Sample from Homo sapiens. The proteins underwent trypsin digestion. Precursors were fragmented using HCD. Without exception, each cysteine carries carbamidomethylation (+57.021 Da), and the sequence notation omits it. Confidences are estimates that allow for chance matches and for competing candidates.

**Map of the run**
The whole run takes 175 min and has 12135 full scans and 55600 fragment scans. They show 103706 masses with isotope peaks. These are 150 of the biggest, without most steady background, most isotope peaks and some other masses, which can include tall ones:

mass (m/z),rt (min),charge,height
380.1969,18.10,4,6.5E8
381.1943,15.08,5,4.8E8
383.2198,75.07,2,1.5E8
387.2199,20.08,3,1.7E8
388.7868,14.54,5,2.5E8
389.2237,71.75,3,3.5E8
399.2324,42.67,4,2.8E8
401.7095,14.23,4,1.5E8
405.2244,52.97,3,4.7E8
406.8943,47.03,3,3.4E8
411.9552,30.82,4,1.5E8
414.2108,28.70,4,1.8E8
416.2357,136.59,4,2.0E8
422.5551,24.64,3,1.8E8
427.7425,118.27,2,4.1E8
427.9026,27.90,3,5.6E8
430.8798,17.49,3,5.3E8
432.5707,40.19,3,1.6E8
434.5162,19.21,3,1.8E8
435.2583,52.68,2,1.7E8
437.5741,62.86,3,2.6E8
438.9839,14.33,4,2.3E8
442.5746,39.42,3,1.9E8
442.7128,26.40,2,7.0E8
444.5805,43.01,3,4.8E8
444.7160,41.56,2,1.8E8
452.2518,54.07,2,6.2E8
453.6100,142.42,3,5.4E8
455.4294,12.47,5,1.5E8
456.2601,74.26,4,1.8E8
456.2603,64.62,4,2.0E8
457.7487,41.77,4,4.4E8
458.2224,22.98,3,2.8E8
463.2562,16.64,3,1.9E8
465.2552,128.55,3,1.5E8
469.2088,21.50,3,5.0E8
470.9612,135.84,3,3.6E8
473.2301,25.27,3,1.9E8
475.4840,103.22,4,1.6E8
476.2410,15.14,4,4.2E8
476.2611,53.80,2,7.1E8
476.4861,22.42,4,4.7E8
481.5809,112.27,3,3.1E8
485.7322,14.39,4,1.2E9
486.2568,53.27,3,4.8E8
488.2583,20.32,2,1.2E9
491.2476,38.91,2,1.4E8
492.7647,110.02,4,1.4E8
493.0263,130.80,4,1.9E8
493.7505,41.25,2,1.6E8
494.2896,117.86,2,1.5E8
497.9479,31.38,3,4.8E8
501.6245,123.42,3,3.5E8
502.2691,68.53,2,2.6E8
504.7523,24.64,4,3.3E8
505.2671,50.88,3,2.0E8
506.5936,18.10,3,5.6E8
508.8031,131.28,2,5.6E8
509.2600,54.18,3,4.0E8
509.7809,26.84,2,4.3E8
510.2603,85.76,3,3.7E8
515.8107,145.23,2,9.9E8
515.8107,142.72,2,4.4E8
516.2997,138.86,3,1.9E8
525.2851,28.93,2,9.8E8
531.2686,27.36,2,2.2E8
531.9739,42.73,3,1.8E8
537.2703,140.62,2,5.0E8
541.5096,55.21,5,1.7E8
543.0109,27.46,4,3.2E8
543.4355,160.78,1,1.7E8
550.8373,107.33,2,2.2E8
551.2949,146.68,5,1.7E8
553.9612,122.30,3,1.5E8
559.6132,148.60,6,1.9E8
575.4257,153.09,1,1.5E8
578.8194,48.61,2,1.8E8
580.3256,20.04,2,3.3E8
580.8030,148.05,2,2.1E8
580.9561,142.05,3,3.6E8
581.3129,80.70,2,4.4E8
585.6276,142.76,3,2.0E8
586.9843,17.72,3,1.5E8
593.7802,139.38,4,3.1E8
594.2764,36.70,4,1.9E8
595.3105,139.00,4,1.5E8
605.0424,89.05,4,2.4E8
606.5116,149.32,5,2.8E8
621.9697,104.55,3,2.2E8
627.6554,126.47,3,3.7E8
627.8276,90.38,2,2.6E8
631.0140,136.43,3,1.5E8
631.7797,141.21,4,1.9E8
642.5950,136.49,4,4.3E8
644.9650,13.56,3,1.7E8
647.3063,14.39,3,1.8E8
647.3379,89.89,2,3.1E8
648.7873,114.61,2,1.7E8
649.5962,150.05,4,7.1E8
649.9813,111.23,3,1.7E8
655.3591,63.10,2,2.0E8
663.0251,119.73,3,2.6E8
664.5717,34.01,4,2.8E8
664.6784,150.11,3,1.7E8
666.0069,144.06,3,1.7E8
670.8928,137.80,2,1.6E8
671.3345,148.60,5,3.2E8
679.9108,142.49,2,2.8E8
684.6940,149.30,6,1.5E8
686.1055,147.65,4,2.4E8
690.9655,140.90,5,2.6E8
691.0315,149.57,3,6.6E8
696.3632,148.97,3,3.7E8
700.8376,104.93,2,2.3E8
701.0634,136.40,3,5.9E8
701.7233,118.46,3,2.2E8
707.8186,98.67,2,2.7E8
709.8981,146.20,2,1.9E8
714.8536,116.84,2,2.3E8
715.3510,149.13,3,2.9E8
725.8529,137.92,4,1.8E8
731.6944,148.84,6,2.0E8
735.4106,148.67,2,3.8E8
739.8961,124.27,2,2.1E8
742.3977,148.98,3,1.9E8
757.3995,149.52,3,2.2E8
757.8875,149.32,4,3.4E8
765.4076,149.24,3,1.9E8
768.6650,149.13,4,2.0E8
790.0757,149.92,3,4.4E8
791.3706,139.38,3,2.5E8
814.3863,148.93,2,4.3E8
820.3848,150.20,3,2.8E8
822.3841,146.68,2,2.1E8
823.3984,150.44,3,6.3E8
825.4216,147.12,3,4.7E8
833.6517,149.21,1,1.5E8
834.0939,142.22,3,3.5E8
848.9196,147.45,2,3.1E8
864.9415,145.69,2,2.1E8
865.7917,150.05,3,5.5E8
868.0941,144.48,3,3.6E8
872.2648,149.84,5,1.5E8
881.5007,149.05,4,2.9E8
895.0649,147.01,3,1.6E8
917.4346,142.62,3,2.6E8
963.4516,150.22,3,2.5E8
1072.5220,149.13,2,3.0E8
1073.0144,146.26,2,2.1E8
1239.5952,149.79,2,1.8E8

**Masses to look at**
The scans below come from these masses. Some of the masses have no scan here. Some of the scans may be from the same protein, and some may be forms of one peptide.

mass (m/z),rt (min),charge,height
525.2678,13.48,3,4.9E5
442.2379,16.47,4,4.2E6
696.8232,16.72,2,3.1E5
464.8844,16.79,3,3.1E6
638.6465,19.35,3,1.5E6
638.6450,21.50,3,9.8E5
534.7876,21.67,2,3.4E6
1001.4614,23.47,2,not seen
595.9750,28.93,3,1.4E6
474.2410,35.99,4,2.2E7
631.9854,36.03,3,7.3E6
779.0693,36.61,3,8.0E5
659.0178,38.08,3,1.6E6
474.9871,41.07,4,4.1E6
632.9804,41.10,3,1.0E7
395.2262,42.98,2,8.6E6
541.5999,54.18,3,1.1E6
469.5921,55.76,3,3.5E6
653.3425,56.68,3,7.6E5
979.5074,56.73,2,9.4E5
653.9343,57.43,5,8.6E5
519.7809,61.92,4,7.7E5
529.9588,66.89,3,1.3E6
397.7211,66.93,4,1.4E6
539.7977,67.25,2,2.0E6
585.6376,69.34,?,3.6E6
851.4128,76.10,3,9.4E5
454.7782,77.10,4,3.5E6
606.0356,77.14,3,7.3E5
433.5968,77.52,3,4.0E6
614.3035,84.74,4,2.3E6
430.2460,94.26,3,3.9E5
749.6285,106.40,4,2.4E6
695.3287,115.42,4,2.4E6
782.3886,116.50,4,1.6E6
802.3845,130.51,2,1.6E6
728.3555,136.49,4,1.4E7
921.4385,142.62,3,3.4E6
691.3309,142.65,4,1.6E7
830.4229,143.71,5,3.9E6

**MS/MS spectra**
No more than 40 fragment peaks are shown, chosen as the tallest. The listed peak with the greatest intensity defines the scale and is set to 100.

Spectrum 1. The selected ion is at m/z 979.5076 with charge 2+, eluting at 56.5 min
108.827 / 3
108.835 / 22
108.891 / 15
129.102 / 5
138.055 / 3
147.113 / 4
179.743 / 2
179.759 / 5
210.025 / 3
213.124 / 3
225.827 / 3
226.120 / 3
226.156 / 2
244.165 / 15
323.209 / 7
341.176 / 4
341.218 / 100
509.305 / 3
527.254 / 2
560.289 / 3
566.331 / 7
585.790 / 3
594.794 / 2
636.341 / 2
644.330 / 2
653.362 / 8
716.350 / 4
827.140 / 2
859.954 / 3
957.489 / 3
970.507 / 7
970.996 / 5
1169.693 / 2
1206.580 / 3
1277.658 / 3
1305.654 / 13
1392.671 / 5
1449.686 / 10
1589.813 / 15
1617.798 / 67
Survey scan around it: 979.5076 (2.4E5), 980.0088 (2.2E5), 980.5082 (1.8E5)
Peak annotations:
* 147.113 = y1+
* 244.165 = y2+
* 341.218 = y3+
* 509.305 = y5+
* 566.331 = y6+
* 653.362 = y7+
* 859.954 = y17++
* 560.289 = b11++
* 1206.580 = b12+
* 1305.654 = b13+
* 1392.671 = b14+
* 1449.686 = b15+
* 1617.798 = b17+
* 129.102 = y1-H2O+
* 226.156 = y2-H2O+
* 323.209 = y3-H2O+
* 636.341 = y7-NH3+
* 716.350 = b8-H2O+
* 594.794 = b12-H2O++
* 644.330 = b13-H2O++
* 1277.658 = a13+
* 970.507 = precursor-H2O++
* 970.996 = precursor-NH3++
* 226.120 = int. PQ
Best candidate: [Gln->pyro-Glu]-QAGPPQATRQTSVSGPAPPK
How sure: fairly confident

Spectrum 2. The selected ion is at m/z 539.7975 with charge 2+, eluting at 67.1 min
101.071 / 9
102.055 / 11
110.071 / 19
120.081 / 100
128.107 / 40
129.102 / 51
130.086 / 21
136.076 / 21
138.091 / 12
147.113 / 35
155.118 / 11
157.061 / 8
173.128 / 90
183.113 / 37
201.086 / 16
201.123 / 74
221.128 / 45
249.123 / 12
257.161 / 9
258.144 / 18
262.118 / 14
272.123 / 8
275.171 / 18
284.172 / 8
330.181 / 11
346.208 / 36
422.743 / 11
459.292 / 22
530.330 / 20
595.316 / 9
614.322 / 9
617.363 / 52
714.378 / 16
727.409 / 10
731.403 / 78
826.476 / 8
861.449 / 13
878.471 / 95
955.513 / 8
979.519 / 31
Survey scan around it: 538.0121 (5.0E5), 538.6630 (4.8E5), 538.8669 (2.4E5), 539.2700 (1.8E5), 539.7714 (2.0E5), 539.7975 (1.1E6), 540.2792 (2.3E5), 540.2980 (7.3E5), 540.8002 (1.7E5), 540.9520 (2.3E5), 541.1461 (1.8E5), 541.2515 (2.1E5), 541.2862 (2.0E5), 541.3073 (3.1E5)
Peak annotations:
* 147.113 = y1+
* 275.171 = y2+
* 346.208 = y3+
* 459.292 = y4+
* 530.330 = y5+
* 617.363 = y6+
* 731.403 = y7+
* 878.471 = y8+
* 979.519 = y9+
* 201.123 = b2+
* 129.102 = y1-H2O+
* 130.086 = y1-NH3+
* 257.161 = y2-H2O+
* 258.144 = y2-NH3+
* 714.378 = y7-NH3+
* 861.449 = y8-NH3+
* 183.113 = b2-H2O+
* 330.181 = b3-H2O+
* 173.128 = a2+
* 221.128 = int. TF-CO
* 249.123 = int. TF
* 262.118 = int. FN
* 101.071 = Q immonium
* 120.081 = F immonium
Best candidate: VTFNSALAQK
How sure: confident

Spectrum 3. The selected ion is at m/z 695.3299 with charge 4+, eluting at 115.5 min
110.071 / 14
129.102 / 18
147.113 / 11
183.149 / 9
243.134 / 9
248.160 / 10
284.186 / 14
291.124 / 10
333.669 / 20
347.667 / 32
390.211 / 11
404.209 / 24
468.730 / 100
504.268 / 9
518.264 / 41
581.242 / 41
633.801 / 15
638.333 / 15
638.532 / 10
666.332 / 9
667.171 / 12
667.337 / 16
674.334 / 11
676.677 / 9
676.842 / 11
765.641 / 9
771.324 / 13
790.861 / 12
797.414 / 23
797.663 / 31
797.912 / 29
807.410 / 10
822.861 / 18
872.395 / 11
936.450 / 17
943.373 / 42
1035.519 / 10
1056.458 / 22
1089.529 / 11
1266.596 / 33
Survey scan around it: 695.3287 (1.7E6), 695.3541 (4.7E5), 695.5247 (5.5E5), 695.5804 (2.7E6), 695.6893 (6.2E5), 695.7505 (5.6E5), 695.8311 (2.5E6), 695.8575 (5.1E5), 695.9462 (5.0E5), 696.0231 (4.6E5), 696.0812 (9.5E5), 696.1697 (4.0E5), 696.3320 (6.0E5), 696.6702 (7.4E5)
Peak annotations:
* 147.113 = y1+
* 771.324 = y6+
* 943.373 = y8+
* 1056.458 = y9+
* 1266.596 = y11+
* 633.801 = y11++
* 822.861 = y15++
* 872.395 = y16++
* 581.242 = b5+
* 291.124 = b5++
* 347.667 = b6++
* 807.410 = b7+
* 404.209 = b7++
* 936.450 = b8+
* 468.730 = b8++
* 1035.519 = b9+
* 518.264 = b9++
* 129.102 = y1-H2O+
* 790.861 = y15-CH4SO++
* 674.334 = b13-H2O++
* 243.134 = int. IE
* 110.071 = H immonium
Best candidate: DGRDHIIEVVGSSM[Oxidation]PLIGDHQDEDK
How sure: fairly confident

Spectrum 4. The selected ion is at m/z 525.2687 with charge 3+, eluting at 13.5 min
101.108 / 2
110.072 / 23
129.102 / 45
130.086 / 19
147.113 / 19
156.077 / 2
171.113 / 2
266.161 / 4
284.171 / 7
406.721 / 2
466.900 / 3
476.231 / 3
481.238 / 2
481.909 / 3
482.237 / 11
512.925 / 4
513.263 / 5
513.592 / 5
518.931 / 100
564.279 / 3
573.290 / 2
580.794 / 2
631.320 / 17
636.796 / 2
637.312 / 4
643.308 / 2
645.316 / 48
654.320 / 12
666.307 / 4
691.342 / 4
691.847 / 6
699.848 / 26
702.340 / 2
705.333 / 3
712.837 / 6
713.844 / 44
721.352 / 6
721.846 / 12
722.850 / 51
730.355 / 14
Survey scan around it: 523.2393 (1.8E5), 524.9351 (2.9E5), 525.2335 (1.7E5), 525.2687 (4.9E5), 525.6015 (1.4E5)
Peak annotations:
* 147.113 = y1+
* 284.171 = y2+
* 730.355 = y12++
* 171.113 = b2+
* 406.721 = b7++
* 580.794 = b10++
* 645.316 = b11++
* 713.844 = b12++
* 129.102 = y1-H2O+
* 130.086 = y1-NH3+
* 266.161 = y2-H2O+
* 721.352 = y12-H2O++
* 721.846 = y12-NH3++
* 636.796 = b11-NH3++
* 705.333 = b12-NH3++
* 518.931 = precursor-H2O+++
* 101.108 = K immonium
* 110.072 = H immonium
Best candidate: IGEEARRYQGEHK via the M+1 peak
How sure: confident

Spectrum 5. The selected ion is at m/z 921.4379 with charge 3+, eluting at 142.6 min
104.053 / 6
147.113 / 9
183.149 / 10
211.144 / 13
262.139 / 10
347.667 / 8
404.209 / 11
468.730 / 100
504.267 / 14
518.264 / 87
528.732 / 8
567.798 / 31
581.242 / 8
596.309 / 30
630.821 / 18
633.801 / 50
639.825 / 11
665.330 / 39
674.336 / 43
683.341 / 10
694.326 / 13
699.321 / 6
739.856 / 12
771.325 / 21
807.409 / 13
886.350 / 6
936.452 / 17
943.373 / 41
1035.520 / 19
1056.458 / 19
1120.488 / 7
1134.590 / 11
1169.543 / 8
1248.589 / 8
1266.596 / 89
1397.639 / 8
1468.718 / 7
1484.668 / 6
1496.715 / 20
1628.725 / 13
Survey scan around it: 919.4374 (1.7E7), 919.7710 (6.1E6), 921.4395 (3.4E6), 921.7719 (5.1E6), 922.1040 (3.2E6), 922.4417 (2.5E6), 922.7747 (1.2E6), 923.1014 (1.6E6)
Relative to scan 3, this peptide measures about 16.00 Da lighter. Shared peaks include scan 3's b9+, b9++, y1+, y6+, y8+, y9+, y11+ and y11++.
Peak annotations:
* 147.113 = y1+
* 262.139 = y2+
* 771.325 = y6+
* 886.350 = y7+
* 943.373 = y8+
* 1056.458 = y9+
* 528.732 = y9++
* 1169.543 = y10+
* 1266.596 = y11+
* 633.801 = y11++
* 1397.639 = y12+
* 699.321 = y12++
* 1484.668 = y13+
* 1628.725 = y15+
* 581.242 = b5+
* 694.326 = b6+
* 347.667 = b6++
* 807.409 = b7+
* 404.209 = b7++
* 936.452 = b8+
* 468.730 = b8++
* 1035.520 = b9+
* 518.264 = b9++
* 1134.590 = b10+
* 567.798 = b10++
* 596.309 = b11++
* 639.825 = b12++
* 683.341 = b13++
* 1496.715 = b14+
* 1248.589 = y11-H2O+
* 630.821 = b12-H2O++
* 674.336 = b13-H2O++
* 739.856 = b14-H2O++
* 1468.718 = a14+
* 183.149 = int. PL-CO
* 211.144 = int. PL
* 104.053 = M immonium
Best candidate: DGRDHIIEVVGSSMPLIGDHQDEDK
How sure: confident

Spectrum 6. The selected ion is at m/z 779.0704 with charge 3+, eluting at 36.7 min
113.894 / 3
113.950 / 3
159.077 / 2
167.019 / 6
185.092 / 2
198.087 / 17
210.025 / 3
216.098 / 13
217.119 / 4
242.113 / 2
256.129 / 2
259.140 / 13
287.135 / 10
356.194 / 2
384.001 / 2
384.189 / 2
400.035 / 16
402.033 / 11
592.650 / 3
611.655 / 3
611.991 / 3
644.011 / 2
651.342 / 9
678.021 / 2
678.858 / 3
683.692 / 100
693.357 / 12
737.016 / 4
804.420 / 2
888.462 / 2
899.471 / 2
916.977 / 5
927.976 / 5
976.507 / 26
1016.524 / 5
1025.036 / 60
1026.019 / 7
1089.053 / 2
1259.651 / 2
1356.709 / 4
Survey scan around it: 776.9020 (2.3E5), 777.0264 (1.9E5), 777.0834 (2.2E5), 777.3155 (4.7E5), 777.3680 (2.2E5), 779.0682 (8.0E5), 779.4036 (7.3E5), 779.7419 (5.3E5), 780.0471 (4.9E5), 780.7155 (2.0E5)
Peak annotations:
* 217.119 = y2+
* 693.357 = y8+
* 899.471 = y18++
* 927.976 = y19++
* 976.507 = y20++
* 1025.036 = y21++
* 1089.053 = y23++
* 159.077 = b2+
* 216.098 = b3+
* 287.135 = b4+
* 384.189 = b5+
* 256.129 = y3-H2O+
* 804.420 = y9-NH3+
* 1016.524 = y21-NH3++
* 198.087 = b3-H2O+
* 259.140 = a4+
* 356.194 = a5+
Best candidate: ASGAPPGGQQRQGPPQKPPGPAGPT
How sure: fairly confident

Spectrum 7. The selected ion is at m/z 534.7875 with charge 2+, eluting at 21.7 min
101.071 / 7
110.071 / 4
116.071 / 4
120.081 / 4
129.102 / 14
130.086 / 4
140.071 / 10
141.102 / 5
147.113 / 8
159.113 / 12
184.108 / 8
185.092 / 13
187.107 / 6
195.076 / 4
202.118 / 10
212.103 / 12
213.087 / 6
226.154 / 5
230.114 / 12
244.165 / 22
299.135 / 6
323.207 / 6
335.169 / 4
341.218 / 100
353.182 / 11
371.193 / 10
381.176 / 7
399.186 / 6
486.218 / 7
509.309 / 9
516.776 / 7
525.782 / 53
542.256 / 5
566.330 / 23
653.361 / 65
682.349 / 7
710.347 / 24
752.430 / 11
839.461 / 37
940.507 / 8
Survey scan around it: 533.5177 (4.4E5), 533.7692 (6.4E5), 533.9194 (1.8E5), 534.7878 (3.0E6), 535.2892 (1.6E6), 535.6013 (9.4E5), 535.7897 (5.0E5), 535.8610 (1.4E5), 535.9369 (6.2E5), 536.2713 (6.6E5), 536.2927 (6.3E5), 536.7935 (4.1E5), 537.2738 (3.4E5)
Against scan 1, the neutral mass is about 889.44 Da lighter. The peaks in common include scan 1's y1+, y2+, y3+, y5+, y6+ and y7+.
Peak annotations:
* 147.113 = y1+
* 244.165 = y2+
* 341.218 = y3+
* 509.309 = y5+
* 566.330 = y6+
* 653.361 = y7+
* 752.430 = y8+
* 839.461 = y9+
* 940.507 = y10+
* 230.114 = b2+
* 129.102 = y1-H2O+
* 130.086 = y1-NH3+
* 226.154 = y2-H2O+
* 323.207 = y3-H2O+
* 212.103 = b2-H2O+
* 213.087 = b2-NH3+
* 299.135 = b3-H2O+
* 399.186 = b4-NH3+
* 486.218 = b5-NH3+
* 542.256 = b6-H2O+
* 710.347 = b8-H2O+
* 101.071 = a1+
* 202.118 = a2+
* 525.782 = precursor-H2O++
* 159.113 = int. SV-CO
* 187.107 = int. SV
Best candidate: QTSVSGPAPPK
How sure: confident

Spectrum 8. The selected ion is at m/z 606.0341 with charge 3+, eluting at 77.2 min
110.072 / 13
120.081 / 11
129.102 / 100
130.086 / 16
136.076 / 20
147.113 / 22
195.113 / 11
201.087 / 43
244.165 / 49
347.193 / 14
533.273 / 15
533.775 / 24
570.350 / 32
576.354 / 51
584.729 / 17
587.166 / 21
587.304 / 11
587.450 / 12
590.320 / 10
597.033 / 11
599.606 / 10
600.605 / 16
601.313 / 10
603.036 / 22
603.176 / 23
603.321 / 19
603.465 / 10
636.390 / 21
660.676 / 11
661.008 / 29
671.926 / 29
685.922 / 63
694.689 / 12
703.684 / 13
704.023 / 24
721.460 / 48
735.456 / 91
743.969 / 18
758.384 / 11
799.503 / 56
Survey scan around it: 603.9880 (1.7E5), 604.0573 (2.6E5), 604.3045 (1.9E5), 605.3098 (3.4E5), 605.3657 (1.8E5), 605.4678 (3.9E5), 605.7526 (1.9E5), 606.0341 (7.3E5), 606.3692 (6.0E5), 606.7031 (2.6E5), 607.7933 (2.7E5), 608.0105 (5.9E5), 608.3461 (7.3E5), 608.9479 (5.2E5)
Peak annotations:
* 347.193 = y3+
* 636.390 = b12++
* 685.922 = b13++
* 735.456 = b14++
* 799.503 = b15++
* 201.087 = y2-H2O+
* 110.072 = H immonium
Best candidate: LHGRTLRPALVGVVKEA
How sure: fairly confident

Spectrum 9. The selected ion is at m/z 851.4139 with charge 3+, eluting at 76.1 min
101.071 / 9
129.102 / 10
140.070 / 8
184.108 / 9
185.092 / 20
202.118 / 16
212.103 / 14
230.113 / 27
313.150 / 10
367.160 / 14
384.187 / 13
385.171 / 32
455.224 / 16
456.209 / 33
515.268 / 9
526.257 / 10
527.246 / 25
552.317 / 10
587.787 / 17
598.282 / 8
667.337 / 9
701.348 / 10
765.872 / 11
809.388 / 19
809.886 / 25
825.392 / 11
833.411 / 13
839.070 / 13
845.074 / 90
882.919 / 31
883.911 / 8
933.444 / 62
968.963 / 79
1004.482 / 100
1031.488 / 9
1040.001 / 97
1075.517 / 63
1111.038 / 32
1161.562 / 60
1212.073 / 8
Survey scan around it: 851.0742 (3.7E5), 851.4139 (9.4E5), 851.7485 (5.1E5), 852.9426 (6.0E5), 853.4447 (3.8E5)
Peak annotations:
* 587.787 = y15++
* 701.348 = y17++
* 765.872 = y18++
* 809.388 = y19++
* 882.919 = y20++
* 933.444 = y21++
* 968.963 = y22++
* 1004.482 = y23++
* 1040.001 = y24++
* 1075.517 = y25++
* 1111.038 = y26++
* 1161.562 = y27++
* 230.113 = b2+
* 1031.488 = y24-NH3++
* 212.103 = b2-H2O+
* 313.150 = b3-H2O+
* 384.187 = b4-H2O+
* 385.171 = b4-NH3+
* 455.224 = b5-H2O+
* 456.209 = b5-NH3+
* 526.257 = b6-H2O+
* 527.246 = b6-NH3+
* 598.282 = b7-NH3+
* 101.071 = a1+
* 202.118 = a2+
* 845.074 = precursor-H2O+++
* 809.886 = y19++ isotope
Best candidate: QTTAAAAATFSEQVGGGSGGAGRGGAASR via the M+1 peak
How sure: fairly confident

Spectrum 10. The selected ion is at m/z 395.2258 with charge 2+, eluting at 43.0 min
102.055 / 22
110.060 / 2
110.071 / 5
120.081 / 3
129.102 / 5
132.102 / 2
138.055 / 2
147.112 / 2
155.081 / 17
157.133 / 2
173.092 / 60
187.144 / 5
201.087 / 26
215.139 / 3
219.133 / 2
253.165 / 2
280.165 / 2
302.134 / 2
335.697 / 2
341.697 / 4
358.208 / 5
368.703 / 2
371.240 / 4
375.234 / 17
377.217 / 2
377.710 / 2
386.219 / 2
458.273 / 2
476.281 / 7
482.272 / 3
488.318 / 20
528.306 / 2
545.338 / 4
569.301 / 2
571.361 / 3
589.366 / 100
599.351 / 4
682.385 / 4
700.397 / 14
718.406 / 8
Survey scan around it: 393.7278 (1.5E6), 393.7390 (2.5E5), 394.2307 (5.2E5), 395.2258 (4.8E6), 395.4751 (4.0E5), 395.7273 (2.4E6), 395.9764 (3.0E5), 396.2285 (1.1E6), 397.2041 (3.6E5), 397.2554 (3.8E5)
Peak annotations:
* 132.102 = y1+
* 219.133 = y2+
* 375.234 = y3+
* 488.318 = y4+
* 589.366 = y5+
* 718.406 = y6+
* 201.087 = b2+
* 302.134 = b3+
* 358.208 = y3-NH3+
* 700.397 = y6-H2O+
* 173.092 = a2+
* 386.219 = precursor-H2O++
* 187.144 = int. TI-CO
* 215.139 = int. TI
* 371.240 = int. TIR
* 458.273 = int. TIRS
* 102.055 = E immonium
Best candidate: AETIRSL
How sure: confident

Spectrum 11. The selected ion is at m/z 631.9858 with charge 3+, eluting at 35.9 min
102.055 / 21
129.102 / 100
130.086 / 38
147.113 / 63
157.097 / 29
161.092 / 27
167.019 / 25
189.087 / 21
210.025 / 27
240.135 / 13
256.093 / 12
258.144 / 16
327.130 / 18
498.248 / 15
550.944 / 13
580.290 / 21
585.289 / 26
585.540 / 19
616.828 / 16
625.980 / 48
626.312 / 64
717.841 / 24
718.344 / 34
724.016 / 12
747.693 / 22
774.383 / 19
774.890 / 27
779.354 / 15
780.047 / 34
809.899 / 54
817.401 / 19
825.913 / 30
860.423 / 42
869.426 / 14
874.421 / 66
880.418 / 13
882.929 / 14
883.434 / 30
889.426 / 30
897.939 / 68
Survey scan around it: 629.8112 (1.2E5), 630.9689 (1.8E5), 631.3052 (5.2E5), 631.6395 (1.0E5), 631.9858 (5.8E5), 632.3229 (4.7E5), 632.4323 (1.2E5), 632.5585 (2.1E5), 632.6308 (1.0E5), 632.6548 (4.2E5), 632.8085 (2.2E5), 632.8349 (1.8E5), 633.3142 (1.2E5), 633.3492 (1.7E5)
Peak annotations:
* 147.113 = y1+
* 498.248 = y8++
* 825.913 = y14++
* 550.944 = y14+++
* 869.426 = y15++
* 897.939 = y16++
* 157.097 = b2+
* 809.899 = b15++
* 874.421 = b16++
* 130.086 = y1-NH3+
* 258.144 = y2-H2O+
* 817.401 = y14-NH3++
* 860.423 = y15-H2O++
* 889.426 = y16-NH3++
* 129.102 = a2+
* 625.980 = precursor-H2O+++
* 626.312 = precursor-NH3+++
* 102.055 = E immonium
Best candidate: VGSPSSRIDRTNFSNEK
How sure: fairly confident

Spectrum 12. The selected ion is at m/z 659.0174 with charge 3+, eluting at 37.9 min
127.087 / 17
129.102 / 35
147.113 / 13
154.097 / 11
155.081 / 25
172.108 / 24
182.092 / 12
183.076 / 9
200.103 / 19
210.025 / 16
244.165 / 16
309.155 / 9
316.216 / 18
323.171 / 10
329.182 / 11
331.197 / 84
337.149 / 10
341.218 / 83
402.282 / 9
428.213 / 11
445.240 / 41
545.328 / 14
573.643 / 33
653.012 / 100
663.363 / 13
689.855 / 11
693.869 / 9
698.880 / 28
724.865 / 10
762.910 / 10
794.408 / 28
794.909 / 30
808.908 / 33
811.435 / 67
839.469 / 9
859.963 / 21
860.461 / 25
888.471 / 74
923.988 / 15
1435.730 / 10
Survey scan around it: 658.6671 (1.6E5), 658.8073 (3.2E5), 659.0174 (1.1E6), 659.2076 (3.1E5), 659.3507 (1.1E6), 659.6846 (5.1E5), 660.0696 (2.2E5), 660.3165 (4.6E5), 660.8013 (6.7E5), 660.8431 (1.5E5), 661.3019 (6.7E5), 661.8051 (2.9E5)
Against scan 1, the neutral mass is about 17.03 Da heavier. Shared peaks include scan 1's y1+, y2+, y3+ and y17++.
Peak annotations:
* 147.113 = y1+
* 244.165 = y2+
* 341.218 = y3+
* 839.469 = y9+
* 663.363 = y13++
* 698.880 = y14++
* 762.910 = y15++
* 811.435 = y16++
* 859.963 = y17++
* 573.643 = y17+++
* 888.471 = y18++
* 923.988 = y19++
* 200.103 = b2+
* 129.102 = y1-H2O+
* 182.092 = b2-H2O+
* 183.076 = b2-NH3+
* 337.149 = b4-NH3+
* 724.865 = b15-H2O++
* 808.908 = b17-H2O++
* 172.108 = a2+
* 653.012 = precursor-H2O+++
* 127.087 = int. GP-CO
* 155.081 = int. GP
* 323.171 = int. PPQ
* 860.461 = y17++ isotope
Best candidate: QAGPPQATRQTSVSGPAPPK
How sure: confident

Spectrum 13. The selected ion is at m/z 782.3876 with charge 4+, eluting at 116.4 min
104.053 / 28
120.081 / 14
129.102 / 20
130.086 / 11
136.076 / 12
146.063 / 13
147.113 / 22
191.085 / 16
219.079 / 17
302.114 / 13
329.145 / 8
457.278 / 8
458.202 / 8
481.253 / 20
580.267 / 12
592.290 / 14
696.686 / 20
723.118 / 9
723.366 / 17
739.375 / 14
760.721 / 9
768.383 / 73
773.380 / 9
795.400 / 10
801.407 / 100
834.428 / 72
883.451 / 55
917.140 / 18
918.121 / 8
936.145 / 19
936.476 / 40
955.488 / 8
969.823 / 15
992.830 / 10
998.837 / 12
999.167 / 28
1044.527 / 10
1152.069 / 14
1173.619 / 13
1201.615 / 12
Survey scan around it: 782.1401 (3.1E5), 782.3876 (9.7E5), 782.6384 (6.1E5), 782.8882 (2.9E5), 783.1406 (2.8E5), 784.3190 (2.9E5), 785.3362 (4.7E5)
Peak annotations:
* 147.113 = y1+
* 592.290 = y6+
* 1044.527 = y20++
* 696.686 = y20+++
* 739.375 = y21+++
* 1152.069 = y22++
* 768.383 = y22+++
* 1201.615 = y23++
* 801.407 = y23+++
* 834.428 = y24+++
* 883.451 = y25+++
* 917.140 = y26+++
* 936.145 = y27+++
* 969.823 = y28+++
* 998.837 = y29+++
* 219.079 = b2+
* 129.102 = y1-H2O+
* 130.086 = y1-NH3+
* 302.114 = b3-H2O+
* 191.085 = a2+
* 104.053 = M immonium
* 120.081 = F immonium
* 136.076 = Y immonium
* 936.476 = y27+++ isotope
* 999.167 = y29+++ isotope
Best candidate: MSTGTFVVSQPLNYRGGARVEPADASGTEK via the M+1 peak
How sure: fairly confident

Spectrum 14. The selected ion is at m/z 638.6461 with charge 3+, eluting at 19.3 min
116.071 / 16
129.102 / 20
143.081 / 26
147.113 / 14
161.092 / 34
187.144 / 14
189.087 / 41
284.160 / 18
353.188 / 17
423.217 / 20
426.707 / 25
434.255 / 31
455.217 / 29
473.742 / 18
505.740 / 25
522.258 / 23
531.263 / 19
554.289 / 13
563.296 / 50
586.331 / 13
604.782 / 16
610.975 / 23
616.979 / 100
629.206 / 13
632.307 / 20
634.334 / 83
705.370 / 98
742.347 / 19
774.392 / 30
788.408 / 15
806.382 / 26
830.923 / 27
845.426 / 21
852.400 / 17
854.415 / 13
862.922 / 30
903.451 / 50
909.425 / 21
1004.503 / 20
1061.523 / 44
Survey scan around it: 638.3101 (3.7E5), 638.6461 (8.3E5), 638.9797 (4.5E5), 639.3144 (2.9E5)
Peak annotations:
* 147.113 = y1+
* 434.255 = y3+
* 563.296 = y4+
* 634.334 = y5+
* 705.370 = y6+
* 353.188 = y6++
* 852.400 = y7+
* 426.707 = y7++
* 909.425 = y8+
* 455.217 = y8++
* 505.740 = y9++
* 742.347 = y13++
* 806.382 = y14++
* 862.922 = y15++
* 189.087 = b2+
* 586.331 = b5+
* 903.451 = b8+
* 1004.503 = b9+
* 1061.523 = b10+
* 531.263 = b10++
* 604.782 = b11++
* 129.102 = y1-H2O+
* 788.408 = y7-CH4SO+
* 845.426 = y8-CH4SO+
* 423.217 = y8-CH4SO++
* 473.742 = y9-CH4SO++
* 830.923 = y15-CH4SO++
* 854.415 = y15-NH3++
* 284.160 = b3-H2O+
* 522.258 = b10-H2O++
* 161.092 = a2+
* 616.979 = precursor-CH4SO+++
* 632.307 = precursor-H2O+++
* 143.081 = int. AA
Best candidate: STIQRSTETGM[Oxidation]AAEMRK via the M+1 peak
How sure: confident

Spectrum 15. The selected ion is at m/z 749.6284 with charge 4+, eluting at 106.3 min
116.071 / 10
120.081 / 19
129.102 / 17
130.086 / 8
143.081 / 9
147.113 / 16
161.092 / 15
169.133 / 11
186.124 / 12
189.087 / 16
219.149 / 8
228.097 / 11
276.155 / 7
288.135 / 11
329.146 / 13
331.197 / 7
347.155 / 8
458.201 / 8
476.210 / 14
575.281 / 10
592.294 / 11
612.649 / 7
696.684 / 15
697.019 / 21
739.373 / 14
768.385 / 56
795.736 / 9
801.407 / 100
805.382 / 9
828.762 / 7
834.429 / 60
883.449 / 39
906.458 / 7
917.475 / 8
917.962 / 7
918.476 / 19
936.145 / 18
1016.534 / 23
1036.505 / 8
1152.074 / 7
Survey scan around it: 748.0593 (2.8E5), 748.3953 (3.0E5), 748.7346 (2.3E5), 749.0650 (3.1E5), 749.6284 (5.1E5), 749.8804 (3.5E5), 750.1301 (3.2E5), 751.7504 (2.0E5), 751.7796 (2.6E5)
Peak annotations:
* 147.113 = y1+
* 276.155 = y2+
* 592.294 = y6+
* 696.684 = y20+++
* 739.373 = y21+++
* 1152.074 = y22++
* 768.385 = y22+++
* 801.407 = y23+++
* 834.429 = y24+++
* 883.449 = y25+++
* 936.145 = y27+++
* 189.087 = b2+
* 347.155 = b4+
* 129.102 = y1-H2O+
* 130.086 = y1-NH3+
* 288.135 = y6-NH3++
* 228.097 = b3-H2O+
* 329.146 = b4-H2O+
* 476.210 = b5-H2O+
* 575.281 = b6-H2O+
* 161.092 = a2+
* 120.081 = F immonium
* 697.019 = y20+++ isotope
Best candidate: STGTFVVSQPLNYRGGARVEPADASGTEK via the M+1 peak
How sure: fairly confident

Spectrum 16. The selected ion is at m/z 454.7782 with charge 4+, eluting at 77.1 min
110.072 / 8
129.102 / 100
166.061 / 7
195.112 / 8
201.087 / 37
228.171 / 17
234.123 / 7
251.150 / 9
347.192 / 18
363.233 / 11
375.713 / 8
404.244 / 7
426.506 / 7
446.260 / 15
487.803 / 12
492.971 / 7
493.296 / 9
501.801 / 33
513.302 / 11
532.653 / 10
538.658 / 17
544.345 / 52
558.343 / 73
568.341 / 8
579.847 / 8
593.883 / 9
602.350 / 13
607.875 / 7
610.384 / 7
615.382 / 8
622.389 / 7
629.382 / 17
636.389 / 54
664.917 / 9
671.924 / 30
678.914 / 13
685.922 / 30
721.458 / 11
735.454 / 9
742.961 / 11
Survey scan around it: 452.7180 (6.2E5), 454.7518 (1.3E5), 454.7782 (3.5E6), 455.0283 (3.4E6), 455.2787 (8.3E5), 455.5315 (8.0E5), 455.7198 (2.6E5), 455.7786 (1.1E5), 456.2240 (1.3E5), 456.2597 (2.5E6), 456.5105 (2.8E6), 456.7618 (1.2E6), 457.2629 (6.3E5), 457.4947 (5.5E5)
Same neutral mass as scan 8, in a different charge state and at about the same time. Shared peaks include that scan's b12++, b13++, b14++ and y3+.
Peak annotations:
* 347.192 = y3+
* 446.260 = y4+
* 602.350 = y6+
* 568.341 = y16+++
* 426.506 = y16++++
* 251.150 = b2+
* 501.801 = b9++
* 558.343 = b10++
* 607.875 = b11++
* 636.389 = b12++
* 685.922 = b13++
* 735.454 = b14++
* 201.087 = y2-H2O+
* 228.171 = int. VK
* 110.072 = H immonium
Best candidate: LHGRTLRPALVGVVKEA
How sure: confident

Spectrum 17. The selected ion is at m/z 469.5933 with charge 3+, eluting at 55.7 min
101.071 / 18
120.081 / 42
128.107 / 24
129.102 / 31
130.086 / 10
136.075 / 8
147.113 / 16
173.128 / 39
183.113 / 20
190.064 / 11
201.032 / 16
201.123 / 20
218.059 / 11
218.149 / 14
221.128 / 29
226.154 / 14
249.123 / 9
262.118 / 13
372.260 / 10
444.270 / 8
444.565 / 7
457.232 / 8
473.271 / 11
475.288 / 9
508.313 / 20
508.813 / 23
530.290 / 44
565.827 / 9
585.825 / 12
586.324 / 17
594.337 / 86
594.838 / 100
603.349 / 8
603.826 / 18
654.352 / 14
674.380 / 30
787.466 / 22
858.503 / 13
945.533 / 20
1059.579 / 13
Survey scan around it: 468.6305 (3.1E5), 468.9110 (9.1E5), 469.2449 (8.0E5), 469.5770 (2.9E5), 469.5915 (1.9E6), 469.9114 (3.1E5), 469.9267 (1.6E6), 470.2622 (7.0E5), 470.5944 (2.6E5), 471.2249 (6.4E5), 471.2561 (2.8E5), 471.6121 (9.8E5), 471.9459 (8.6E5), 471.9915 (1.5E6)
Against scan 2, the neutral mass is about 328.18 Da heavier. Recurring here: scan 2's b2+ and y1+. Moved by the same mass: that scan's y2+ to 603.349 (y5+ here), y3+ to 674.380 (y6+ here), y4+ to 787.466 (y7+ here), y5+ to 858.503 (y8+ here), y6+ to 945.533 (y9+ here).
Peak annotations:
* 147.113 = y1+
* 218.149 = y2+
* 475.288 = y4+
* 603.349 = y5+
* 674.380 = y6+
* 787.466 = y7+
* 858.503 = y8+
* 945.533 = y9+
* 473.271 = y9++
* 1059.579 = y10+
* 530.290 = y10++
* 603.826 = y11++
* 654.352 = y12++
* 201.123 = b2+
* 129.102 = y1-H2O+
* 130.086 = y1-NH3+
* 586.324 = y5-NH3+
* 183.113 = b2-H2O+
* 173.128 = a2+
* 221.128 = int. TF-CO
* 249.123 = int. TF
* 262.118 = int. FN
* 101.071 = Q immonium
* 120.081 = F immonium
Best candidate: VTFNSALAQKEAK
How sure: confident

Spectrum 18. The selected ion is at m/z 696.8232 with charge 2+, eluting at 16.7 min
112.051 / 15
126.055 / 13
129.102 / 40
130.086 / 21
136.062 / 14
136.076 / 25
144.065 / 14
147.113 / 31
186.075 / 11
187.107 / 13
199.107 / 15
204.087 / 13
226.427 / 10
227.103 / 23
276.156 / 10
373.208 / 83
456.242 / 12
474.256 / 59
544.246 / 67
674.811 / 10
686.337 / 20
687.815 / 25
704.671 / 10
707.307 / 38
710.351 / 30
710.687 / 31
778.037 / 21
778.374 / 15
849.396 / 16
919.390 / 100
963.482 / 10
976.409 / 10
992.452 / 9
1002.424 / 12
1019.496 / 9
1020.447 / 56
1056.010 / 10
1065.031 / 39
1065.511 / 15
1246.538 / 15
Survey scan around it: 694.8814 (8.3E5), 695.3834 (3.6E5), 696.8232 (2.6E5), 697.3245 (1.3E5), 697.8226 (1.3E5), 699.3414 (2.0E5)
Peak annotations:
* 147.113 = y1+
* 276.156 = y2+
* 373.208 = y3+
* 474.256 = y4+
* 686.337 = y6+
* 849.396 = y7+
* 544.246 = b5+
* 707.307 = b6+
* 919.390 = b8+
* 1020.447 = b9+
* 1246.538 = b11+
* 129.102 = y1-H2O+
* 130.086 = y1-NH3+
* 456.242 = y4-H2O+
* 1002.424 = b9-H2O+
* 687.815 = precursor-H2O++
* 199.107 = int. TP
* 227.103 = int. PE
* 136.076 = Y immonium
Best candidate: GRSQDYPDTPEK
How sure: confident

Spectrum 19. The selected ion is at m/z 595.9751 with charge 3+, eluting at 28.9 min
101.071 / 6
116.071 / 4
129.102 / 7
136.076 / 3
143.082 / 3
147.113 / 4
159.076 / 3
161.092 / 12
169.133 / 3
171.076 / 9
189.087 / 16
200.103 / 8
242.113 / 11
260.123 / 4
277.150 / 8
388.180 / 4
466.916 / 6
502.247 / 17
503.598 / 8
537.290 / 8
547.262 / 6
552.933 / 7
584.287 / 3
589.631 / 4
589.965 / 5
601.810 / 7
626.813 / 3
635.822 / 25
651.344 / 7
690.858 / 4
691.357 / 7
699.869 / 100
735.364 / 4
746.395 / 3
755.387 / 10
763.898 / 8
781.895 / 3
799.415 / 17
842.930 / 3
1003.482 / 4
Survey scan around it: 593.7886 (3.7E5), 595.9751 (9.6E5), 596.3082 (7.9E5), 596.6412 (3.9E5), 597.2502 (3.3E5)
Peak annotations:
* 147.113 = y1+
* 537.290 = y9++
* 601.810 = y10++
* 651.344 = y11++
* 699.869 = y12++
* 763.898 = y13++
* 799.415 = y14++
* 842.930 = y15++
* 189.087 = b2+
* 260.123 = b3+
* 388.180 = b4+
* 129.102 = y1-H2O+
* 690.858 = y12-H2O++
* 691.357 = y12-NH3++
* 755.387 = y13-NH3++
* 171.076 = b2-H2O+
* 242.113 = b3-H2O+
* 161.092 = a2+
* 589.965 = precursor-H2O+++
* 159.076 = int. SA
* 200.103 = int. AQ
* 101.071 = Q immonium
Best candidate: TSAQPVEGAVEERERK
How sure: confident

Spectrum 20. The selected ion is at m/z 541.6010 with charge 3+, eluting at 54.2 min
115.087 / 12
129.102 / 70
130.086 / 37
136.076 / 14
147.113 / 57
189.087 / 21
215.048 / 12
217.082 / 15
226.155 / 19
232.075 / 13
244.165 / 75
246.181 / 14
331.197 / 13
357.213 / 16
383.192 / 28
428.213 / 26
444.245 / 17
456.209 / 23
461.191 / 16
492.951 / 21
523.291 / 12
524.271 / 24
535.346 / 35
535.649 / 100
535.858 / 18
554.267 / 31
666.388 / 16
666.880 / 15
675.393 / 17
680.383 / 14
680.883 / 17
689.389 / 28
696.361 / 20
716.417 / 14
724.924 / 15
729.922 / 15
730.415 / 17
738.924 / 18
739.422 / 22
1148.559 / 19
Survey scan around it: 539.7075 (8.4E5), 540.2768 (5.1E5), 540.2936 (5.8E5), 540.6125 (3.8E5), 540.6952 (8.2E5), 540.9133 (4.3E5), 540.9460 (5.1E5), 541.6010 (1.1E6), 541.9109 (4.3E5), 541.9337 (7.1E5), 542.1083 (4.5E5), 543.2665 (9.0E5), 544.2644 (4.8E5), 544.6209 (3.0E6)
Peak annotations:
* 147.113 = y1+
* 244.165 = y2+
* 696.361 = y12++
* 232.075 = b2+
* 129.102 = y1-H2O+
* 130.086 = y1-NH3+
* 226.155 = y2-H2O+
* 739.422 = y7-H2O+
* 136.076 = Y immonium
Best candidate: ACYERGEEVSVVPK
How sure: tentative

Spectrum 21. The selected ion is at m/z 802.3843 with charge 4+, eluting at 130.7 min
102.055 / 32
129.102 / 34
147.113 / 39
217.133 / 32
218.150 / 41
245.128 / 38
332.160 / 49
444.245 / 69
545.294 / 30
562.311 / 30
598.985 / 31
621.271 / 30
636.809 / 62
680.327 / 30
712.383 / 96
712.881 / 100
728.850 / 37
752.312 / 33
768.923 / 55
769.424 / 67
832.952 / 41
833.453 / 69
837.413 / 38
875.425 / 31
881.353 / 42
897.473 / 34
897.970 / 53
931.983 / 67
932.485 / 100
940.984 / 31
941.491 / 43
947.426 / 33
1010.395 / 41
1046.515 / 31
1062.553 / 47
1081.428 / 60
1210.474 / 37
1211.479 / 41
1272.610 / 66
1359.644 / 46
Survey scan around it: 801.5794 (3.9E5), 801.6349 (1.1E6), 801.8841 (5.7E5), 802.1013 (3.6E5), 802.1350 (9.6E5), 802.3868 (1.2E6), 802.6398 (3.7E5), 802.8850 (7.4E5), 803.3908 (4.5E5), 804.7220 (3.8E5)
Peak annotations:
* 147.113 = y1+
* 621.271 = y5+
* 752.312 = y6+
* 881.353 = y7+
* 1010.395 = y8+
* 1081.428 = y9+
* 1210.474 = y10+
* 562.311 = b9++
* 712.383 = b12++
* 768.923 = b13++
* 833.453 = b14++
* 897.970 = b15++
* 598.985 = b15+++
* 941.491 = b16++
* 1062.553 = b18++
* 129.102 = y1-H2O+
* 932.485 = b16-H2O++
* 102.055 = E immonium
* 712.881 = b12++ isotope
* 769.424 = b13++ isotope
* 1211.479 = y10+ isotope
Best candidate: RRHPVTVYNVSNLQ[Deamidated]ESLEAEEMDEETK via the M+2 peak
How sure: doubtful
Could also be: RRHPVTVYNVSNLQESLEAEEMDEETK via the M+3 peak [doubtful]; RRHPVTVYNVSN[Deamidated]LQESLEAEEMDEETK via the M+2 peak [doubtful]
The 1 Da shift has two readings: isotope or deamidation.

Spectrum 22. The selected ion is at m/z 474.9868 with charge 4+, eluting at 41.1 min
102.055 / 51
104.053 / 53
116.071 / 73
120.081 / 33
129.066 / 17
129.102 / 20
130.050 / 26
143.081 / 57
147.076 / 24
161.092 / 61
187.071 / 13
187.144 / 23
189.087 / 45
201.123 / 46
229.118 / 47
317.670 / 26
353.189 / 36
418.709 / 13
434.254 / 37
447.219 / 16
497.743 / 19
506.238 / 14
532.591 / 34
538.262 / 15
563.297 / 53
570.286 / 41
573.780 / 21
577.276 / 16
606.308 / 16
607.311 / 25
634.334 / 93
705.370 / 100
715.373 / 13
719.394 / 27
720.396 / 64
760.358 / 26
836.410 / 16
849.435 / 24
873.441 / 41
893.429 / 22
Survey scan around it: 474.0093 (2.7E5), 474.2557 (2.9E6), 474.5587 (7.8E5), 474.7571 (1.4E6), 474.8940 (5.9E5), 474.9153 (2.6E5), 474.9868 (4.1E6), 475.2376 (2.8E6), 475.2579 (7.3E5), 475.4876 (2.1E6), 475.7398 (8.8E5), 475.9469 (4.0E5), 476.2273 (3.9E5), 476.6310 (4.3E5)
Peak annotations:
* 434.254 = y3+
* 563.297 = y4+
* 634.334 = y5+
* 317.670 = y5++
* 705.370 = y6+
* 353.189 = y6++
* 836.410 = y7+
* 418.709 = y7++
* 893.429 = y8+
* 447.219 = y8++
* 497.743 = y9++
* 532.591 = y14+++
* 570.286 = y15+++
* 189.087 = b2+
* 129.102 = y1-H2O+
* 161.092 = a2+
* 143.081 = int. AA
* 102.055 = E immonium
* 104.053 = M immonium
Best candidate: STIQRSTETGMAAEMRK
How sure: confident

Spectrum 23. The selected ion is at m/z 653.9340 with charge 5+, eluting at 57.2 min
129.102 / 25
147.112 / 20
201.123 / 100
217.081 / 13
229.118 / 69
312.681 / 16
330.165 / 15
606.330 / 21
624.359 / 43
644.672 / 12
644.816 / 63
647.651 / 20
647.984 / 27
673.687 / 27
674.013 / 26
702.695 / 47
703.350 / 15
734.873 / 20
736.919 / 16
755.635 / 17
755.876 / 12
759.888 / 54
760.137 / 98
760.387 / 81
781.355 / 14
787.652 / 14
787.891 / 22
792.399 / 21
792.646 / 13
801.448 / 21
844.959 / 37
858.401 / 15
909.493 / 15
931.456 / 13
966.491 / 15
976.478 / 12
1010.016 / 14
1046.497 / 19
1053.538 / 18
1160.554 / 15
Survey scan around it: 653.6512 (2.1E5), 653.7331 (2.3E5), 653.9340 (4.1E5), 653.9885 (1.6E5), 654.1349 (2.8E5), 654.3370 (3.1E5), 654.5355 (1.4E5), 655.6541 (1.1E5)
Peak annotations:
* 147.112 = y1+
* 624.359 = y5+
* 312.681 = y5++
* 736.919 = y13++
* 801.448 = y14++
* 844.959 = y15++
* 606.330 = y16+++
* 966.491 = y17++
* 644.672 = y17+++
* 1010.016 = y18++
* 673.687 = y18+++
* 1053.538 = y19++
* 702.695 = y19+++
* 229.118 = b2+
* 330.165 = b3+
* 1046.497 = b9+
* 129.102 = y1-H2O+
* 201.123 = a2+
* 217.081 = int. SE
Best candidate: VETMLRNDSLSSDQSESVRPSPPKPHRSK via the M+1 peak
How sure: fairly confident

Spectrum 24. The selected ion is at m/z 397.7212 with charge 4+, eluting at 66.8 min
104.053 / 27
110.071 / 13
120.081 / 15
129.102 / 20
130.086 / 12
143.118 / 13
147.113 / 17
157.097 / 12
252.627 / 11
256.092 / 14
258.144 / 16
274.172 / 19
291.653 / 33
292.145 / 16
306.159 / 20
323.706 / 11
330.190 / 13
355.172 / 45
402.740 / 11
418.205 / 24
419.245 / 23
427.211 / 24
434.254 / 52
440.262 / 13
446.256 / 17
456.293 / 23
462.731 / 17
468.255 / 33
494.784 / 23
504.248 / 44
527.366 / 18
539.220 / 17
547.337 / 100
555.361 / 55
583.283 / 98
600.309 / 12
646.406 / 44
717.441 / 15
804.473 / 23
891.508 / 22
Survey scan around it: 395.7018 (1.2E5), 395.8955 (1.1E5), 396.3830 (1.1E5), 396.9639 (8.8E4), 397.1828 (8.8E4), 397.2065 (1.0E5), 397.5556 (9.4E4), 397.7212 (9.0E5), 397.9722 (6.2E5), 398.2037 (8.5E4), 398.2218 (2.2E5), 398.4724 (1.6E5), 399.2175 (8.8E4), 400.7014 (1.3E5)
Peak annotations:
* 147.113 = y1+
* 434.254 = y3+
* 547.337 = y4+
* 274.172 = y4++
* 646.406 = y5+
* 323.706 = y5++
* 717.441 = y6+
* 804.473 = y7+
* 402.740 = y7++
* 891.508 = y8+
* 446.256 = y8++
* 494.784 = y9++
* 330.190 = y9+++
* 600.309 = b5+
* 129.102 = y1-H2O+
* 130.086 = y1-NH3+
* 355.172 = b3-NH3+
* 468.255 = b4-NH3+
* 583.283 = b5-NH3+
* 291.653 = b5-H2O++
* 292.145 = b5-NH3++
* 427.211 = b8-H2O++
* 462.731 = b9-H2O++
* 258.144 = int. SAV
* 104.053 = M immonium
Best candidate: QSRLDPSSAVLMRK
How sure: confident

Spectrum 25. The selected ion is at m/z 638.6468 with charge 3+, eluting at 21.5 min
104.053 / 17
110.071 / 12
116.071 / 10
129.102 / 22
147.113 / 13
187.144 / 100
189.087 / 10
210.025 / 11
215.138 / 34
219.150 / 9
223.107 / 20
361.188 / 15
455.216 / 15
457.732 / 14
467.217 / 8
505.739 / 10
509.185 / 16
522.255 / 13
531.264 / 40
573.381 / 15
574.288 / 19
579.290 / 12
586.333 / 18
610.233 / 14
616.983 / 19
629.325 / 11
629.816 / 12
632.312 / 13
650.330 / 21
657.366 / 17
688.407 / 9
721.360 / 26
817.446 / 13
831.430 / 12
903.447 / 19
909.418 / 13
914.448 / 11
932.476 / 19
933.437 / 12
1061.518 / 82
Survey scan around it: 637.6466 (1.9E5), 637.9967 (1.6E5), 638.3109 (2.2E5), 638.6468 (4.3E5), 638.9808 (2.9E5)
Peak annotations:
* 147.113 = y1+
* 579.290 = y4+
* 650.330 = y5+
* 721.360 = y6+
* 361.188 = y6++
* 909.418 = y8+
* 455.216 = y8++
* 505.739 = y9++
* 189.087 = b2+
* 586.333 = b5+
* 903.447 = b8+
* 1061.518 = b10+
* 531.264 = b10++
* 632.312 = b12++
* 129.102 = y1-H2O+
* 657.366 = y6-CH4SO+
* 522.255 = b10-H2O++
* 187.144 = int. TI-CO
* 215.138 = int. TI
* 104.053 = M immonium
Best candidate: STIQRSTETGMAAEM[Oxidation]RK via the M+1 peak
How sure: confident

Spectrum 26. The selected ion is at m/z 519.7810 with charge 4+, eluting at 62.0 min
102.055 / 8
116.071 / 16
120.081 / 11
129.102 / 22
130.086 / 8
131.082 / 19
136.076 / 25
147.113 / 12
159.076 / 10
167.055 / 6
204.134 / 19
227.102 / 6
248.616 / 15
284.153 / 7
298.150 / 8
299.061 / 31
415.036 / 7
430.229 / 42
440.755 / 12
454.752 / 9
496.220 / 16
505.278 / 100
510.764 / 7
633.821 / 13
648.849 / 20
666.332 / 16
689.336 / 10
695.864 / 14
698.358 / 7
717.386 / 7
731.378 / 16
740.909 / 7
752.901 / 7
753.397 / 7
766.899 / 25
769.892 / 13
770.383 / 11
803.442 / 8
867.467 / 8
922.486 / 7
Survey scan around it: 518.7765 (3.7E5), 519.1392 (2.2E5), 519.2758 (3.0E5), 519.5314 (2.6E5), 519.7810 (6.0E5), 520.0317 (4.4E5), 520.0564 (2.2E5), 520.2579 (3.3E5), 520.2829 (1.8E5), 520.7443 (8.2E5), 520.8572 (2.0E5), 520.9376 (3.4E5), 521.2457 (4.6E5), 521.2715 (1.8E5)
Peak annotations:
* 147.113 = y1+
* 204.134 = y2+
* 430.229 = y4+
* 648.849 = y13++
* 740.909 = y15++
* 248.616 = b4++
* 298.150 = b5++
* 666.332 = b6+
* 695.864 = b13++
* 731.378 = b14++
* 766.899 = b15++
* 129.102 = y1-H2O+
* 130.086 = y1-NH3+
* 102.055 = E immonium
Best candidate: RHSDVALPRTEAGAALPEGK via the M+1 peak
How sure: confident

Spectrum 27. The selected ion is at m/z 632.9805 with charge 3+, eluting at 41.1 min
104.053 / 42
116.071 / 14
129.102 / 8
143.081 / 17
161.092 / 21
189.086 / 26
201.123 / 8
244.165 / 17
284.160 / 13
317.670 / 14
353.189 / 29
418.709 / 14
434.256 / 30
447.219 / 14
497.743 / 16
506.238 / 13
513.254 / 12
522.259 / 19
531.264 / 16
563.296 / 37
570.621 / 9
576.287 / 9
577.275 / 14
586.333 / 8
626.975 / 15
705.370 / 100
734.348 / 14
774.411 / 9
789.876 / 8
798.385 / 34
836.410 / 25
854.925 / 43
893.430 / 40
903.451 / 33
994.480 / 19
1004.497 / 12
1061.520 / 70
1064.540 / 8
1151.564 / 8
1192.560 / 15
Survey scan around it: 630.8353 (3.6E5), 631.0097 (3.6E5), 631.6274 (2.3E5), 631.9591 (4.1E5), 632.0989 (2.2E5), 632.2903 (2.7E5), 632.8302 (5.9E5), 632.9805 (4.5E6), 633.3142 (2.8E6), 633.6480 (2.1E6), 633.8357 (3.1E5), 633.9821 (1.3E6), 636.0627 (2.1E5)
Same neutral mass as scan 22, in a different charge state and at about the same time. Recurring here: that scan's y5++, y6+, y6++, y7+, y7++, y8+, y8++ and y9++.
Peak annotations:
* 434.256 = y3+
* 563.296 = y4+
* 317.670 = y5++
* 705.370 = y6+
* 353.189 = y6++
* 836.410 = y7+
* 418.709 = y7++
* 893.430 = y8+
* 447.219 = y8++
* 994.480 = y9+
* 497.743 = y9++
* 734.348 = y13++
* 798.385 = y14++
* 854.925 = y15++
* 189.086 = b2+
* 586.333 = b5+
* 774.411 = b7+
* 903.451 = b8+
* 1004.497 = b9+
* 1061.520 = b10+
* 531.264 = b10++
* 1192.560 = b11+
* 129.102 = y1-H2O+
* 789.876 = y14-NH3++
* 284.160 = b3-H2O+
* 522.259 = b10-H2O++
* 161.092 = a2+
* 626.975 = precursor-H2O+++
* 143.081 = int. AA
* 104.053 = M immonium
Best candidate: STIQRSTETGMAAEMRK
How sure: confident

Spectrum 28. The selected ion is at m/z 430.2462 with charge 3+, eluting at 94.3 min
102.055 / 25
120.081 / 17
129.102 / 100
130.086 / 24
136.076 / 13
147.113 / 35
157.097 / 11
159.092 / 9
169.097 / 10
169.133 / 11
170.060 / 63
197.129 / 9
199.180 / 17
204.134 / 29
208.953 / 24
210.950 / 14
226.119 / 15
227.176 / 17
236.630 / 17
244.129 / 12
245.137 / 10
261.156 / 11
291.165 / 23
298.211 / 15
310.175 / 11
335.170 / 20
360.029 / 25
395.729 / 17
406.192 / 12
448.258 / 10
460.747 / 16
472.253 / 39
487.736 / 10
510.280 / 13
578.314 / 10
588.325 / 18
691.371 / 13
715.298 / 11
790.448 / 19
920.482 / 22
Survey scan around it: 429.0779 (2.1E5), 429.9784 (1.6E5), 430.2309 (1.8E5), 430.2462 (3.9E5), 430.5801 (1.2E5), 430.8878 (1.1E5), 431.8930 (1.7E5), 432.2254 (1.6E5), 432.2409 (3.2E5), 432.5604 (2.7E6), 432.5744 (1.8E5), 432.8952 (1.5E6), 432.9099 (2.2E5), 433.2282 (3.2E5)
Peak annotations:
* 147.113 = y1+
* 578.314 = y5+
* 920.482 = y8+
* 460.747 = y8++
* 510.280 = y9++
* 588.325 = y11++
* 129.102 = y1-H2O+
* 130.086 = y1-NH3+
Best candidate: IGVVGWVKN[Deamidated]TSK
How sure: fairly confident

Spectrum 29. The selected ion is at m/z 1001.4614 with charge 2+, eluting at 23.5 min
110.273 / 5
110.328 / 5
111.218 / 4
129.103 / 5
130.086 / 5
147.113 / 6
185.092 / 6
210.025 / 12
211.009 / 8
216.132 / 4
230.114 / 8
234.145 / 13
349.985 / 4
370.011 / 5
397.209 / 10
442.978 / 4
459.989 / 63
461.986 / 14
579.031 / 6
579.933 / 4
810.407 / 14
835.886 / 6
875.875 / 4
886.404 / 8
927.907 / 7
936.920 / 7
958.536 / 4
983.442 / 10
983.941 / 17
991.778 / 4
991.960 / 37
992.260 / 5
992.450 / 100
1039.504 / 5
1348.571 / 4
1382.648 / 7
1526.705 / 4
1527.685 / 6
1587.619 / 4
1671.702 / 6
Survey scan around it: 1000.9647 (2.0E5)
Peak annotations:
* 147.113 = y1+
* 234.145 = y2+
* 397.209 = y3+
* 810.407 = y6+
* 1382.648 = y11+
* 1526.705 = y13+
* 835.886 = y15++
* 886.404 = y16++
* 936.920 = y17++
* 230.114 = b2+
* 927.907 = b17++
* 129.103 = y1-H2O+
* 130.086 = y1-NH3+
* 216.132 = y2-H2O+
* 875.875 = b16-NH3++
* 991.960 = precursor-H2O++
* 992.450 = precursor-NH3++
Best candidate: QTTGSGSSQELDREQYSK via the M+1 peak
How sure: confident

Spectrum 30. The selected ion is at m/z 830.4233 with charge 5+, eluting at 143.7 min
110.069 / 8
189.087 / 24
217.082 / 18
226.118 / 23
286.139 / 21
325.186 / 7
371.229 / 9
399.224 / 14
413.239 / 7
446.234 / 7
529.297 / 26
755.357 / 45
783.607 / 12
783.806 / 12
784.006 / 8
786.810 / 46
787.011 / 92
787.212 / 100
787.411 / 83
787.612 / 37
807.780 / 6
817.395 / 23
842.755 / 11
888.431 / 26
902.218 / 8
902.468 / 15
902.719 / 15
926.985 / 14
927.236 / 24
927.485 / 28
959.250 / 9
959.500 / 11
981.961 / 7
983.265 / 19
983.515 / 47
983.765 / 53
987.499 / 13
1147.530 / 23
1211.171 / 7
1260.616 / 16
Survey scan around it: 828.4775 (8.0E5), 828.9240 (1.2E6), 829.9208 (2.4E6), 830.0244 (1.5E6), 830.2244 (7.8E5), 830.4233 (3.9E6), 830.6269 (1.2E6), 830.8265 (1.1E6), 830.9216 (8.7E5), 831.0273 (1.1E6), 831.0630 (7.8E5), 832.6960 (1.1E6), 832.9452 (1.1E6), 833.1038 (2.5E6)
Peak annotations:
* 755.357 = y14++
* 842.755 = y23+++
* 786.810 = y36^5
* 217.082 = b2+
* 189.087 = a2+
* 286.139 = a3+
* 110.069 = H immonium
* 787.011 = y36^5 isotope
* 787.212 = y36^5 2nd isotope
* 787.411 = y36^5 3rd isotope
Best candidate: SEPQVEIIVSRPIGDIPRIPESSHPPLESSSSSFESQK via the M+2 peak
How sure: tentative
Could also be: SEPQ[Deamidated]VEIIVSRPIGDIPRIPESSHPPLESSSSSFESQK via the M+1 peak [doubtful]
The 1 Da shift has two readings: isotope or deamidation.

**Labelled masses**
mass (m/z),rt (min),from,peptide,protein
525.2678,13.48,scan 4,IGEEARRYQGEHK via the M+1 peak,RIMS1
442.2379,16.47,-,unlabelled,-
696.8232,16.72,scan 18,GRSQDYPDTPEK,RIMS1
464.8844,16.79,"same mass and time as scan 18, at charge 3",GRSQDYPDTPEK,RIMS1
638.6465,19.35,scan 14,STIQRSTETGM[Oxidation]AAEMRK via the M+1 peak,RIMS1
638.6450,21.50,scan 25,STIQRSTETGMAAEM[Oxidation]RK via the M+1 peak,RIMS1
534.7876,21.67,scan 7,QTSVSGPAPPK,SYN1
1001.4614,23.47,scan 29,QTTGSGSSQELDREQYSK via the M+1 peak,RIMS1
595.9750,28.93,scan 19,TSAQPVEGAVEERERK,RIMS1
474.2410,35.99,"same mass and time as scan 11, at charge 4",VGSPSSRIDRTNFSNEK,ACYP2
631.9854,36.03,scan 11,VGSPSSRIDRTNFSNEK,ACYP2
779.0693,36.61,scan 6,ASGAPPGGQQRQGPPQKPPGPAGPT,SYN1
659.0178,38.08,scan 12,QAGPPQATRQTSVSGPAPPK,SYN1
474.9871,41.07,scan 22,STIQRSTETGMAAEMRK,RIMS1
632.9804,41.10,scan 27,STIQRSTETGMAAEMRK,RIMS1
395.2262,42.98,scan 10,AETIRSL,SYN1 (or a close relative)
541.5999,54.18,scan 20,ACYERGEEVSVVPK (uncertain),"ZFYVE1, if the peptide is right"
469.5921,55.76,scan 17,VTFNSALAQKEAK,ITM2B
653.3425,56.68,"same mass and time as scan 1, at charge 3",[Gln->pyro-Glu]-QAGPPQATRQTSVSGPAPPK,SYN1
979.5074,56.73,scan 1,[Gln->pyro-Glu]-QAGPPQATRQTSVSGPAPPK,SYN1
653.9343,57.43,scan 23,VETMLRNDSLSSDQSESVRPSPPKPHRSK via the M+1 peak,RIMS1
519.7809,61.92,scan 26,RHSDVALPRTEAGAALPEGK via the M+1 peak,RIMS1
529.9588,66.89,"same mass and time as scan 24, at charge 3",QSRLDPSSAVLMRK,RIMS1
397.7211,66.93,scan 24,QSRLDPSSAVLMRK,RIMS1
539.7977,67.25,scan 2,VTFNSALAQK,ITM2B
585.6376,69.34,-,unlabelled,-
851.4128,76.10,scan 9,QTTAAAAATFSEQVGGGSGGAGRGGAASR via the M+1 peak,SYN1
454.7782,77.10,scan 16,LHGRTLRPALVGVVKEA,GRPEL1
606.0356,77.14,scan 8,LHGRTLRPALVGVVKEA,GRPEL1
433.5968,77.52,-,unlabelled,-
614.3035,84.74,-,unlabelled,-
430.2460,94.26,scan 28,IGVVGWVKN[Deamidated]TSK,ACYP2
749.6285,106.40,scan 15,STGTFVVSQPLNYRGGARVEPADASGTEK via the M+1 peak,ALDH9A1
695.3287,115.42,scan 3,DGRDHIIEVVGSSM[Oxidation]PLIGDHQDEDK,SYN1
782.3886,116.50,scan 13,MSTGTFVVSQPLNYRGGARVEPADASGTEK via the M+1 peak,ALDH9A1
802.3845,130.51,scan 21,RRHPVTVYNVSNLQ[Deamidated]ESLEAEEMDEETK via the M+2 peak (uncertain),ZFYVE1
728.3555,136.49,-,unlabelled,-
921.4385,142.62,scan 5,DGRDHIIEVVGSSMPLIGDHQDEDK,SYN1
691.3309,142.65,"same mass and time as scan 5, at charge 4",DGRDHIIEVVGSSMPLIGDHQDEDK,SYN1
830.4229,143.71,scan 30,SEPQVEIIVSRPIGDIPRIPESSHPPLESSSSSFESQK via the M+2 peak (only a guess),"RIMS1, if the peptide is right"

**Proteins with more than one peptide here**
- Scans 1, 3, 5, 6, 7, 9, 10 and 12: 6 peptides of Synapsin-1 (SYN1, P17600). These scans cover residues 86-114, 379-403, 557-601 and 689-695 of its 705 residues. 1 of the peptides could also come from a close relative.
- Scans 2 and 17: 2 peptides of Integral membrane protein 2B (ITM2B, Q9Y287). These scans cover residues 4-16 of its 266 residues.
- Scans 4, 14, 18, 19, 22, 23, 24, 25, 26, 27 and 29: 8 peptides of Regulating synaptic membrane exocytosis protein 1 (RIMS1, Q86UR5). These scans cover residues 98-110, 296-311, 322-333, 389-408, 473-486, 492-520, 1304-1321 and 1464-1480 of its 1692 residues. Scan 30 may belong here too.
- Scans 11 and 28: 2 peptides of Acylphosphatase-2 (ACYP2, P14621). These scans cover residues 34-45 and 69-85 of its 99 residues.
- Scans 13 and 15: 2 peptides of 4-trimethylaminobutyraldehyde dehydrogenase (ALDH9A1, P49189). These scans cover residues 1-30 of its 494 residues.